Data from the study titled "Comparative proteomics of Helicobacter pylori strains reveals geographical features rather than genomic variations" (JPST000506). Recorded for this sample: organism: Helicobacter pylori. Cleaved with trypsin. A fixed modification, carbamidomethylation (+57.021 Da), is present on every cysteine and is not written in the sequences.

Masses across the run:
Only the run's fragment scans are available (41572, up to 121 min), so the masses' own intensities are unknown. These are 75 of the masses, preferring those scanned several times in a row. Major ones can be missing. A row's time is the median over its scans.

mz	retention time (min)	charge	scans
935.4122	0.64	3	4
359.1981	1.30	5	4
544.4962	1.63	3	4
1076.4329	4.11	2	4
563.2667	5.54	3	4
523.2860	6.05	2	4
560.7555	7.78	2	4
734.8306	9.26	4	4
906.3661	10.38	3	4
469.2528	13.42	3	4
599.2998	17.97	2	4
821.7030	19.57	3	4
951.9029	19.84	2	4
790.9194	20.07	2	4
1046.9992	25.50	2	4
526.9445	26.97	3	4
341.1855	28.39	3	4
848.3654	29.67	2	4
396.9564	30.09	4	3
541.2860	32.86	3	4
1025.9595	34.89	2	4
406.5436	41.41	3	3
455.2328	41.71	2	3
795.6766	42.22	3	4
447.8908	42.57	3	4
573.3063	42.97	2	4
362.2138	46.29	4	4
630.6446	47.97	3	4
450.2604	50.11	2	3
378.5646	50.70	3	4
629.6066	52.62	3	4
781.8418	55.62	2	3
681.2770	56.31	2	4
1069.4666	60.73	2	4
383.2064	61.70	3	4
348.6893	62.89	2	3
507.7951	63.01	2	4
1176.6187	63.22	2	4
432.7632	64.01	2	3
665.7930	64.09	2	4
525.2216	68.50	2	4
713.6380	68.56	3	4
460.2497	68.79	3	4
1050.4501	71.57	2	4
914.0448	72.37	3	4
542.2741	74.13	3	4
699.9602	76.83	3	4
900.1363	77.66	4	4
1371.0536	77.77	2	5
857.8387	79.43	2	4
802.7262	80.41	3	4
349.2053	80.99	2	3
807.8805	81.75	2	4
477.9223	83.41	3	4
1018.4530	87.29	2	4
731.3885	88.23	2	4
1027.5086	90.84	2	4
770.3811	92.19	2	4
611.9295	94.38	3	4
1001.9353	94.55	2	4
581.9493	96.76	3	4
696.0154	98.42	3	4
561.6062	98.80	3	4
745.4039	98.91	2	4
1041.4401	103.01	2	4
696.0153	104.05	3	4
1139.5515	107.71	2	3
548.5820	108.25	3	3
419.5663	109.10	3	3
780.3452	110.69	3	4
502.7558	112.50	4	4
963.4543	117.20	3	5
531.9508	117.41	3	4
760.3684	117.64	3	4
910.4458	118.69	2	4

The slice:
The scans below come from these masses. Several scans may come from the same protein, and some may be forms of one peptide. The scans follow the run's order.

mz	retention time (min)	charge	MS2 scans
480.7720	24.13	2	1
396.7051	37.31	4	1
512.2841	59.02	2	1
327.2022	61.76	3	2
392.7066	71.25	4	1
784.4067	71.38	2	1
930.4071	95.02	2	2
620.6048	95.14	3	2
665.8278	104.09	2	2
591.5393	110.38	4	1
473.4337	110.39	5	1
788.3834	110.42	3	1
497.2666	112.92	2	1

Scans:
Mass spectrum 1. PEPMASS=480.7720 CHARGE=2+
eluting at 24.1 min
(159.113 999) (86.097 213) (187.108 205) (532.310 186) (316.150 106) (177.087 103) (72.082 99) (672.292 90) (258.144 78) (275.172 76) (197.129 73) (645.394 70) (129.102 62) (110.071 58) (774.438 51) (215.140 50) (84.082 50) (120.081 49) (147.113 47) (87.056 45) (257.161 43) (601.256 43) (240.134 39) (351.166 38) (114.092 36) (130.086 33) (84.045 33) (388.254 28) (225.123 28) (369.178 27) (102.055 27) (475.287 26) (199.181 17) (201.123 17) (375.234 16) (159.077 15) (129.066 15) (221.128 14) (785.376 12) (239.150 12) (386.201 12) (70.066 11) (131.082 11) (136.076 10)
Candidate sequences:
1. SVEIGSIQK, probability 99%
From: a variant or close relative of UDP-4-amino-4,6-dideoxy-N-acetyl-beta-L-altrosamine transaminase (pseC, A0A7K1P253)
Explained peaks: a2+ = 159.113, imm(L/I) = 86.097, b2+ = 187.108, y5+ = 532.310, b3+ = 316.150, imm(V) = 72.082, y2-NH3+ = 258.144, y2+ = 275.172, y6+ = 645.394, y1-H2O+ = 129.102, y7+ = 774.438, imm(K-NH3) = 84.082, y1+ = 147.113, y2-H2O+ = 257.161, y1-NH3+ = 130.086, imm(E-H2O) = 84.045, y3+ = 388.254, imm(E) = 102.055, y4+ = 475.287, SI internal = 201.123, GSIQ internal = 386.201

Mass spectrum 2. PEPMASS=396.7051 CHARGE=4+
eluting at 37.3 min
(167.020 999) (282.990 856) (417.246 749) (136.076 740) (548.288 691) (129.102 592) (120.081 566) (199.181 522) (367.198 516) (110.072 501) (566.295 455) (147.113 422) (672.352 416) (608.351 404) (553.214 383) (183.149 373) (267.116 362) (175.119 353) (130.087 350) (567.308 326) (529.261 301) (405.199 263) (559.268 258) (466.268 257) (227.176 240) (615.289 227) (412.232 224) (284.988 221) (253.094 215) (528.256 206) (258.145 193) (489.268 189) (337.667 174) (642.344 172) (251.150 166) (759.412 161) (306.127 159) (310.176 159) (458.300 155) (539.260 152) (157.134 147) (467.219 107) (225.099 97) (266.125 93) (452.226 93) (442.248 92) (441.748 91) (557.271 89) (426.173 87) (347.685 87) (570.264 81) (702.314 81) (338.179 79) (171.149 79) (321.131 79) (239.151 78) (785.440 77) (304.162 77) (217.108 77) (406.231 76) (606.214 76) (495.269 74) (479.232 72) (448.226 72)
Candidate sequences:
1. SSNHLYPILM[Oxidation]HQK, probability 99%
From: UDP-4-amino-4,6-dideoxy-N-acetyl-beta-L-altrosamine transaminase (pseC, A0A7K1P253)
Explained peaks: imm(Y) = 136.076, y1-H2O+ = 129.102, imm(H) = 110.072, y1+ = 147.113, y5+ = 672.352, y5-CH4SO+ = 608.351, y1-NH3+ = 130.087, y4+ = 559.268, y3+ = 412.232, NHLY internal = 528.256, y2-NH3+ = 258.145, b5+ = 539.260, SNHL internal = 452.226, y7++ isotope = 442.248, y7++ = 441.748, b4+ = 426.173, y6+ = 785.440, y4-CH4SO+ = 495.269, b8-NH3++ = 448.226
Further peaks fit a co-eluting peptide: AKAEEIMLER, 3+, precursor 397.21. Ions: y1+ = 175.119, y2+ = 304.162, y3+ = 417.246, b5+ = 529.261, y4+ = 548.288, b6+ = 642.344

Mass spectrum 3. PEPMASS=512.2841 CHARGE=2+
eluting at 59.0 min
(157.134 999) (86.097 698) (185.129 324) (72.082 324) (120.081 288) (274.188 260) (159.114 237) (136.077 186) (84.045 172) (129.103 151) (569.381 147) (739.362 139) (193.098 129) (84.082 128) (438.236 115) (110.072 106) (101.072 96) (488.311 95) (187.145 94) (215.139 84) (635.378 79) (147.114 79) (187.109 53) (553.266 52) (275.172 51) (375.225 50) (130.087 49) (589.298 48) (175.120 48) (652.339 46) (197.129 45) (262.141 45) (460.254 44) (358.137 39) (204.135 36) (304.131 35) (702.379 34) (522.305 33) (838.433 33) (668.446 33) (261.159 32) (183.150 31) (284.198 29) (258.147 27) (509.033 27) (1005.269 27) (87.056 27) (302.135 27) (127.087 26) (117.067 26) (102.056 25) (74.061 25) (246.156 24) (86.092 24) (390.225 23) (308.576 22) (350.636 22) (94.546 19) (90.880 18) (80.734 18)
Candidate sequences:
1. AIVSVDYAGK with an M+1 precursor, probability 90%
From: UDP-4-amino-4,6-dideoxy-N-acetyl-beta-L-altrosamine transaminase (pseC, A0A7K1P253)
Explained peaks: a2+ = 157.134, imm(L/I) = 86.097, b2+ = 185.129, imm(V) = 72.082, imm(Y) = 136.077, y1-H2O+ = 129.103, y7+ = 739.362, imm(K-NH3) = 84.082, y4+ = 438.236, y1+ = 147.114, y2-NH3+ = 187.109, y5+ = 553.266, y3+ = 275.172, y1-NH3+ = 130.087, y2+ = 204.135, y8+ = 838.433, b3+ = 284.198, y3-NH3+ = 258.147, SVD internal = 302.135

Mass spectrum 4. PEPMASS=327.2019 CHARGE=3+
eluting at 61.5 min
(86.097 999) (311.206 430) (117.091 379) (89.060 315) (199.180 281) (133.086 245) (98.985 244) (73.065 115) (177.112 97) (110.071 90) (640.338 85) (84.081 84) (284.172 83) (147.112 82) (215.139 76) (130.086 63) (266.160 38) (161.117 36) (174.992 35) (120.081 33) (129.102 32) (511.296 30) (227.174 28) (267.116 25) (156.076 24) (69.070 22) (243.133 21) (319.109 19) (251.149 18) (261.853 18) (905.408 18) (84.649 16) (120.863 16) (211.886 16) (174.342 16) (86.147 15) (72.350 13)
Candidate sequences:
1. LILENLHK, probability 98%
From: UDP-4-amino-4,6-dideoxy-N-acetyl-beta-L-altrosamine transaminase (pseC, A0A7K1P253)
Explained peaks: imm(L/I) = 86.097, a2+ = 199.180, imm(H) = 110.071, y5+ = 640.338, imm(K-NH3) = 84.081, y2+ = 284.172, y1+ = 147.112, LE-CO internal = 215.139, y1-NH3+ = 130.086, y2-H2O+ = 266.160, y1-H2O+ = 129.102, y4+ = 511.296, b2+ = 227.174, LE internal = 243.133, LH internal = 251.149

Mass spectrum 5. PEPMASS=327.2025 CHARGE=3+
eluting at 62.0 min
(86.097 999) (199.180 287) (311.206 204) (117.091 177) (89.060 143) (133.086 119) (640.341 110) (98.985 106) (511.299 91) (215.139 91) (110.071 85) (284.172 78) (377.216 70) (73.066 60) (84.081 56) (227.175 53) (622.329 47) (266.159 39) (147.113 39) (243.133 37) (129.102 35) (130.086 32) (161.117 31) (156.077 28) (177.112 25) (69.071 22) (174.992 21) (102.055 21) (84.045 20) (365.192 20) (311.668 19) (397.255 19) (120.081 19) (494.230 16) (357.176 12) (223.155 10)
The same precursor as scan 4. Recurring here: scan 4's b2+, y1+, y2+, y4+ and y5+.
Candidate sequences:
1. LILENLHK, probability 99%
From: UDP-4-amino-4,6-dideoxy-N-acetyl-beta-L-altrosamine transaminase (pseC, A0A7K1P253)
Explained peaks: imm(L/I) = 86.097, a2+ = 199.180, y5+ = 640.341, y4+ = 511.299, LE-CO internal = 215.139, imm(H) = 110.071, y2+ = 284.172, y6++ = 377.216, imm(K-NH3) = 84.081, b2+ = 227.175, y5-H2O+ = 622.329, y2-H2O+ = 266.159, y1+ = 147.113, LE internal = 243.133, y1-H2O+ = 129.102, y1-NH3+ = 130.086, imm(E) = 102.055, imm(E-H2O) = 84.045, NLH internal = 365.192, y5-H2O++ = 311.668, y3+ = 397.255, LEN internal = 357.176

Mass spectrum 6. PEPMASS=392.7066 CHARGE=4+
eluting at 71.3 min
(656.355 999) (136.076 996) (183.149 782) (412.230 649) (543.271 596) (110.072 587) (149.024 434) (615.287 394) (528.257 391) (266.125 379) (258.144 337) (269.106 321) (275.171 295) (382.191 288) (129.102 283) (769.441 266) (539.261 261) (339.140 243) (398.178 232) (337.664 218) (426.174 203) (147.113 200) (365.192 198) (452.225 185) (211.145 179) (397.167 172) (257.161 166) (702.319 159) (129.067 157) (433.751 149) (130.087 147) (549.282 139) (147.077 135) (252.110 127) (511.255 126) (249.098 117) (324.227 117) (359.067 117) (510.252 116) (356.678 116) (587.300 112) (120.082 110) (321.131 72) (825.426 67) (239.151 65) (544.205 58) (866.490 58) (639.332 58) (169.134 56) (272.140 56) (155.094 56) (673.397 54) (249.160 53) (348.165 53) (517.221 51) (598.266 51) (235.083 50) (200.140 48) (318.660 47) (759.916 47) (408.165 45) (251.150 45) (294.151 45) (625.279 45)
Relative to scan 2, the neutral mass is about 15.99 Da lighter. Recurring here: that scan's b4+, b5+, y1+ and y3+. Shifted by that mass, divided by the ion's charge: that scan's y4+ to 543.271, y5+ to 656.355, y6+ to 769.441, y7++ to 433.751.
Candidate sequences:
1. SSNHLYPILMHQK, probability 99%
From: UDP-4-amino-4,6-dideoxy-N-acetyl-beta-L-altrosamine transaminase (pseC, A0A7K1P253)
Explained peaks: y5+ = 656.355, imm(Y) = 136.076, PI-CO internal = 183.149, y3+ = 412.230, y4+ = 543.271, imm(H) = 110.072, NHLY internal = 528.257, HQ internal = 266.125, y2-NH3+ = 258.144, MH internal = 269.106, y2+ = 275.171, LMH internal = 382.191, y1-H2O+ = 129.102, y6+ = 769.441, b5+ = 539.261, SNH internal = 339.140, a4+ = 398.178, b4+ = 426.174, y1+ = 147.113, NHL internal = 365.192, SNHL internal = 452.225, PI internal = 211.145, MHQ internal = 397.167, y2-H2O+ = 257.161, b6+ = 702.319, y7++ = 433.751, y1-NH3+ = 130.087, a2+ = 147.077, NH internal = 252.110, PIL internal = 324.227, LMHQ internal = 510.252, SNH-H2O internal = 321.131, y7+ = 866.490, y5-NH3+ = 639.332, y4++ = 272.140, b4-H2O+ = 408.165, HL internal = 251.150

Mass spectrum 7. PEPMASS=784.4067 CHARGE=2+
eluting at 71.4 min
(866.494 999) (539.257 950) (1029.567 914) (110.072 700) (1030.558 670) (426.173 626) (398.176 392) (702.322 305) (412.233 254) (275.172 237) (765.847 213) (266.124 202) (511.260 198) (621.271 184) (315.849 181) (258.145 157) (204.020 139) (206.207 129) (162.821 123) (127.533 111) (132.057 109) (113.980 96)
The same neutral mass as scan 6, in a different charge state and at about the same time. Shared peaks include that scan's b4+, b5+, b6+, y2+, y3+ and y7+.
Candidate sequences:
1. SSNHLYPILMHQK, probability 90%
From: UDP-4-amino-4,6-dideoxy-N-acetyl-beta-L-altrosamine transaminase (pseC, A0A7K1P253)
Explained peaks: y7+ = 866.494, b5+ = 539.257, y8+ = 1029.567, imm(H) = 110.072, b4+ = 426.173, a4+ = 398.176, b6+ = 702.322, y3+ = 412.233, y2+ = 275.172, HQ internal = 266.124, a5+ = 511.260, y2-NH3+ = 258.145

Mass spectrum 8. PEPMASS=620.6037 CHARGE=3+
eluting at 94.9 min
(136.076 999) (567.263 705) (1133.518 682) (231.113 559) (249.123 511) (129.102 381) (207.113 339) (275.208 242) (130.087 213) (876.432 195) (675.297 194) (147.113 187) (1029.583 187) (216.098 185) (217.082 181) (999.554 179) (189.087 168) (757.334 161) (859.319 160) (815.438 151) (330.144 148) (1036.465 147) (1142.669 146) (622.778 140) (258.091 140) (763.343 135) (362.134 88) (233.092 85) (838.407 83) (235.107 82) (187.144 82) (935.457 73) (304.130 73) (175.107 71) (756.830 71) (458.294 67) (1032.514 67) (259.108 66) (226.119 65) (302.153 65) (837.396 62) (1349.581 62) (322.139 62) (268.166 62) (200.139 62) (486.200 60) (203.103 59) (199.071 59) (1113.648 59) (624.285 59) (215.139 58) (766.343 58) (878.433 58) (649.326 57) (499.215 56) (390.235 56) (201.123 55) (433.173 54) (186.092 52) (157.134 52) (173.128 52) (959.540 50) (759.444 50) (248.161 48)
Candidate sequences:
1. EFAYSEPCLDEEDKK, probability 99%
From: UDP-4-amino-4,6-dideoxy-N-acetyl-beta-L-altrosamine transaminase (pseC, A0A7K1P253)
Explained peaks: imm(Y) = 136.076, y9++ = 567.263, y9+ = 1133.518, a2+ = 249.123, y1-H2O+ = 129.102, AY-CO internal = 207.113, y2+ = 275.208, y1-NH3+ = 130.087, y7+ = 876.432, y11++ = 675.297, y1+ = 147.113, SE internal = 217.082, SE-CO internal = 189.087, b3-H2O+ = 330.144, y8+ = 1036.465, y10-H2O++ = 622.778, PC internal = 258.091, y6+ = 763.343, AY internal = 235.107, AYS-H2O internal = 304.130, y12++ = 756.830, b2-H2O+ = 259.108, y11+ = 1349.581, AYS internal = 322.139, PCLD internal = 486.200, SE-H2O internal = 199.071, y3+ = 390.235

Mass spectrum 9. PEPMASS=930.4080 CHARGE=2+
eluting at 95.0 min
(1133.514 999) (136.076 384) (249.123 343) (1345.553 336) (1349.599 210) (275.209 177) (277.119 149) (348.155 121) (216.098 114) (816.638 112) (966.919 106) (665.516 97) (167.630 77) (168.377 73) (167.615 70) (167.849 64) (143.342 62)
Same neutral mass as scan 8, at another charge and at about the same time. The peaks in common include that scan's y2+, y9+ and y11+.
Candidate sequences:
1. EFAYSEPCLDEEDKK, probability 90%
From: UDP-4-amino-4,6-dideoxy-N-acetyl-beta-L-altrosamine transaminase (pseC, A0A7K1P253)
Explained peaks: y9+ = 1133.514, imm(Y) = 136.076, a2+ = 249.123, y11+ = 1349.599, y2+ = 275.209, b2+ = 277.119, b3+ = 348.155

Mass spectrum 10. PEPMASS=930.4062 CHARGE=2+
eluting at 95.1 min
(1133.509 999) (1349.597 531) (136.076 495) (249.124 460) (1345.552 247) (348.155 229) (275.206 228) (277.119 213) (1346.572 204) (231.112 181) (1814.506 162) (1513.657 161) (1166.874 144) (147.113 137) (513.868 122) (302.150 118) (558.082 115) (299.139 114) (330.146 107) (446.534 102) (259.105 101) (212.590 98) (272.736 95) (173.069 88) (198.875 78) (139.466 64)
Same precursor as scan 9 and at about the same time. Recurring here: that scan's b2+, b3+, y2+, y9+ and y11+.
Candidate sequences:
1. EFAYSEPCLDEEDKK, probability 90%
From: UDP-4-amino-4,6-dideoxy-N-acetyl-beta-L-altrosamine transaminase (pseC, A0A7K1P253)
Explained peaks: y9+ = 1133.509, y11+ = 1349.597, imm(Y) = 136.076, a2+ = 249.124, b3+ = 348.155, y2+ = 275.206, b2+ = 277.119, y1+ = 147.113, b3-H2O+ = 330.146, b2-H2O+ = 259.105

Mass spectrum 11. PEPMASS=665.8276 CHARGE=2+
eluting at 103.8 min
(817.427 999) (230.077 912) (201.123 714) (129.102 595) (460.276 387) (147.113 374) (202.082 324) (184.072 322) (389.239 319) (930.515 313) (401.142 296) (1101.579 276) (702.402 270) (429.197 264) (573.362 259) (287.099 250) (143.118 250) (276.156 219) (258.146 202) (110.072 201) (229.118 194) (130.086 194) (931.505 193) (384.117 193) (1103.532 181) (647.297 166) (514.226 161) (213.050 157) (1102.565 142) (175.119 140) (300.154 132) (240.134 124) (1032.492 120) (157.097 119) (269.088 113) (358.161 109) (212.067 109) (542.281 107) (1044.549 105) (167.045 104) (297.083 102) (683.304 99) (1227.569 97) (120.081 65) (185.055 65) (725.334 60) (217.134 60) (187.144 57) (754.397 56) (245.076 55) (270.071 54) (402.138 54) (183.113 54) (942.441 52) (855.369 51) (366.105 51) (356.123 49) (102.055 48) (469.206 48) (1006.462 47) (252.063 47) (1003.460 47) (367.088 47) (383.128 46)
Candidate sequences:
1. NDGNIDELALEK, probability 99%
From: UDP-4-amino-4,6-dideoxy-N-acetyl-beta-L-altrosamine transaminase (pseC, A0A7K1P253)
Explained peaks: y7+ = 817.427, b2+ = 230.077, ID-CO internal = 201.123, y1-H2O+ = 129.102, y4+ = 460.276, y1+ = 147.113, a2+ = 202.082, y3+ = 389.239, y8+ = 930.515, b4+ = 401.142, y10+ = 1101.579, y6+ = 702.402, DELA internal = 429.197, y5+ = 573.362, b3+ = 287.099, y2+ = 276.156, y2-H2O+ = 258.146, ID internal = 229.118, y1-NH3+ = 130.086, b4-NH3+ = 384.117, b5+ = 514.226, b2-NH3+ = 213.050, b3-H2O+ = 269.088, IDE internal = 358.161, b2-H2O+ = 212.067, y9+ = 1044.549, DE internal = 245.076, b3-NH3+ = 270.071, imm(E) = 102.055, b4-H2O+ = 383.128

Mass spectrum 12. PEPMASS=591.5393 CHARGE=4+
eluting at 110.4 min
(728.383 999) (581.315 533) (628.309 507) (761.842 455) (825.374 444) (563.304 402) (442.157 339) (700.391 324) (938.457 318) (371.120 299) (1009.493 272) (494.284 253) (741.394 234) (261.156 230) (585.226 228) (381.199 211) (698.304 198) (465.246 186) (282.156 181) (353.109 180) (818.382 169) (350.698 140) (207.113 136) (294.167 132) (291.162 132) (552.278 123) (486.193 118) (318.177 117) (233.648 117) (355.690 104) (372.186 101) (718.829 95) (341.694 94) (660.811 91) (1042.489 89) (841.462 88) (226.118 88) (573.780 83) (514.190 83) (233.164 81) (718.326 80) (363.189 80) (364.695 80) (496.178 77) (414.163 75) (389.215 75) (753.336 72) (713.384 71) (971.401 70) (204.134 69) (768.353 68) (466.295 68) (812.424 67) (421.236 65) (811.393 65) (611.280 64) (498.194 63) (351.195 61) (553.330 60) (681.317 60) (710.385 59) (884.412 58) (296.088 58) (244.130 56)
Candidate sequences:
1. RHSLSFLSDSSHALGSEYQNK, probability 99%
From: UDP-4-amino-4,6-dideoxy-N-acetyl-beta-L-altrosamine transaminase (pseC, A0A7K1P253)
Explained peaks: b6+ = 728.383, b5+ = 581.315, y14++ = 761.842, y7+ = 825.374, b5-H2O+ = 563.304, a6+ = 700.391, y8+ = 938.457, y9+ = 1009.493, b4+ = 494.284, y2+ = 261.156, b3+ = 381.199, b5-H2O++ = 282.156, y15++ = 818.382, b2+ = 294.167, b5++ = 291.162, y4+ = 552.278, b6-H2O++ = 355.690, y3-NH3+ = 372.186, y13++ isotope = 718.829, y12++ = 660.811, b7+ = 841.462, y10++ = 573.780, y13++ = 718.326, b3-H2O+ = 363.189, b6++ = 364.695, y3+ = 389.215, y6+ = 768.353, b7++ = 421.236, y5+ = 681.317, y2-NH3+ = 244.130

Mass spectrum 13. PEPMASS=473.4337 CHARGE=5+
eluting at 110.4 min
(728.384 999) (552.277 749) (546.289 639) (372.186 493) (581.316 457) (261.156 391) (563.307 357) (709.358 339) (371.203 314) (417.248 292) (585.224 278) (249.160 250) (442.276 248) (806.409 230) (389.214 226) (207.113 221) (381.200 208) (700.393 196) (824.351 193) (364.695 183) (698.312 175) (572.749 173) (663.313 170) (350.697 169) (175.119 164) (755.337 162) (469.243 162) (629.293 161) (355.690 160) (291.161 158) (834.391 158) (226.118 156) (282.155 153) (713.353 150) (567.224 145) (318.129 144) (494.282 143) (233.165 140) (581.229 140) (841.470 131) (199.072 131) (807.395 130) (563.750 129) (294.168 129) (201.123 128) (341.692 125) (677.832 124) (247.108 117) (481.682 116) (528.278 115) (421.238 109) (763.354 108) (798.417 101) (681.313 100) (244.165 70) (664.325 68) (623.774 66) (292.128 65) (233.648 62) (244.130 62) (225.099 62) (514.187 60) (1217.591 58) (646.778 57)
Same neutral mass as scan 12, at another charge and at about the same time. Recurring here: that scan's b5++, b6+, b6++, b7+, b7++, y2+, y3+ and y4+.
Candidate sequences:
1. RHSLSFLSDSSHALGSEYQNK, probability 99%
From: UDP-4-amino-4,6-dideoxy-N-acetyl-beta-L-altrosamine transaminase (pseC, A0A7K1P253)
Explained peaks: b6+ = 728.384, y4+ = 552.277, y3-NH3+ = 372.186, b5+ = 581.316, y2+ = 261.156, b5-H2O+ = 563.307, y3-H2O+ = 371.203, y3+ = 389.214, b3+ = 381.200, a6+ = 700.393, b6++ = 364.695, y5-H2O+ = 663.313, b6-H2O++ = 355.690, b5++ = 291.161, b5-H2O++ = 282.155, b13++ = 713.353, b4+ = 494.282, b7+ = 841.470, b2+ = 294.168, SL internal = 201.123, b12++ = 677.832, b7++ = 421.238, YQ internal = 292.128, y2-NH3+ = 244.130, HS internal = 225.099, b11+ = 1217.591

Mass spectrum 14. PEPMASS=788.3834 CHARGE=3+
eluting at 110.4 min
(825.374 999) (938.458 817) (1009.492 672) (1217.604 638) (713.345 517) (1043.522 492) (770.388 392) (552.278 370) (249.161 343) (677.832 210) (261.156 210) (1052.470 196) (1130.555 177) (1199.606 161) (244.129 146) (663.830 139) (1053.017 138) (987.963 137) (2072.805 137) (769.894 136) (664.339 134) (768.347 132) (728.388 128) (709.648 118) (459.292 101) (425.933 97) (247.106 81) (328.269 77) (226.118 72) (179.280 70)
Same neutral mass as scan 12, at another charge and at about the same time. Recurring here: scan 12's b6+, y2+, y4+, y6+, y7+, y8+ and y9+.
Candidate sequences:
1. RHSLSFLSDSSHALGSEYQNK, probability 99%
From: UDP-4-amino-4,6-dideoxy-N-acetyl-beta-L-altrosamine transaminase (pseC, A0A7K1P253)
Explained peaks: y7+ = 825.374, y8+ = 938.458, y9+ = 1009.492, b11+ = 1217.604, b13++ = 713.345, b9+ = 1043.522, y4+ = 552.278, b12++ = 677.832, y2+ = 261.156, b10+ = 1130.555, y2-NH3+ = 244.129, b18++ = 987.963, b14++ = 769.894, y6+ = 768.347, b6+ = 728.388

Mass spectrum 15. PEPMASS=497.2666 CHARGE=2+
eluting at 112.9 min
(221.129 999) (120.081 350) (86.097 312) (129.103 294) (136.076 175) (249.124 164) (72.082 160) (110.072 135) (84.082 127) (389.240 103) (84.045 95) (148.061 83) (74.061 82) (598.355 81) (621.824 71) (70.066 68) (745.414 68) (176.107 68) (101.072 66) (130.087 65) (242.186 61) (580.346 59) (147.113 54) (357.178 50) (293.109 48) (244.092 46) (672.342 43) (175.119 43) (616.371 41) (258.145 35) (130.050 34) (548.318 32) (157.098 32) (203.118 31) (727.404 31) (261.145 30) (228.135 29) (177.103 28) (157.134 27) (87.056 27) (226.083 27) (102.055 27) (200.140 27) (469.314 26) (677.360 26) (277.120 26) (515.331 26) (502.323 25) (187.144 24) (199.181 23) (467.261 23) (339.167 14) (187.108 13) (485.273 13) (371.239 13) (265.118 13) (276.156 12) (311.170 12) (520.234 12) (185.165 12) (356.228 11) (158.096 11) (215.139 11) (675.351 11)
Candidate sequences:
1. TFENLKIE, probability 99%
From: a variant or close relative of UDP-4-amino-4,6-dideoxy-N-acetyl-beta-L-altrosamine transaminase (pseC, A0A7K1P253)
Explained peaks: a2+ = 221.129, imm(F) = 120.081, imm(L/I) = 86.097, b2+ = 249.124, imm(K-NH3) = 84.082, y3+ = 389.240, imm(E-H2O) = 84.045, y1+ = 148.061, a1+ = 74.061, y5-H2O+ = 598.355, y6+ = 745.414, LK internal = 242.186, ENL internal = 357.178, EN internal = 244.092, y5+ = 616.371, y1-H2O+ = 130.050, y6-H2O+ = 727.404, y2+ = 261.145, NL internal = 228.135, imm(N) = 87.056, EN-H2O internal = 226.083, imm(E) = 102.055, NL-CO internal = 200.140, NLKI internal = 469.314, FE internal = 277.120, y4+ = 502.323, ENL-H2O internal = 339.167, ENLK internal = 485.273, NLK internal = 356.228

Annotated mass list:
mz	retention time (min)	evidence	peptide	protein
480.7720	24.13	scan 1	SVEIGSIQK	a variant or close relative of pseC
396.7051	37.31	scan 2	SSNHLYPILM[Oxidation]HQK	pseC
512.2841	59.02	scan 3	AIVSVDYAGK with an M+1 precursor	pseC
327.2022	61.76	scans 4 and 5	LILENLHK	pseC
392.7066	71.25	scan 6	SSNHLYPILMHQK	pseC
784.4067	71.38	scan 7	SSNHLYPILMHQK	pseC
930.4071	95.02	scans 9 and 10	EFAYSEPCLDEEDKK	pseC
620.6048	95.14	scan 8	EFAYSEPCLDEEDKK	pseC
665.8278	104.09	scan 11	NDGNIDELALEK	pseC
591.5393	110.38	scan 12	RHSLSFLSDSSHALGSEYQNK	pseC
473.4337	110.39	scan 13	RHSLSFLSDSSHALGSEYQNK	pseC
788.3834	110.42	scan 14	RHSLSFLSDSSHALGSEYQNK	pseC
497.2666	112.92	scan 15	TFENLKIE	a variant or close relative of pseC

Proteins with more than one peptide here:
- Scans 1, 2, 3, 4, 5, 6, 7, 8, 9, 10, 11, 12, 13, 14 and 15: 8 peptides of UDP-4-amino-4,6-dideoxy-N-acetyl-beta-L-altrosamine transaminase (pseC, A0A7K1P253) or of its close relatives.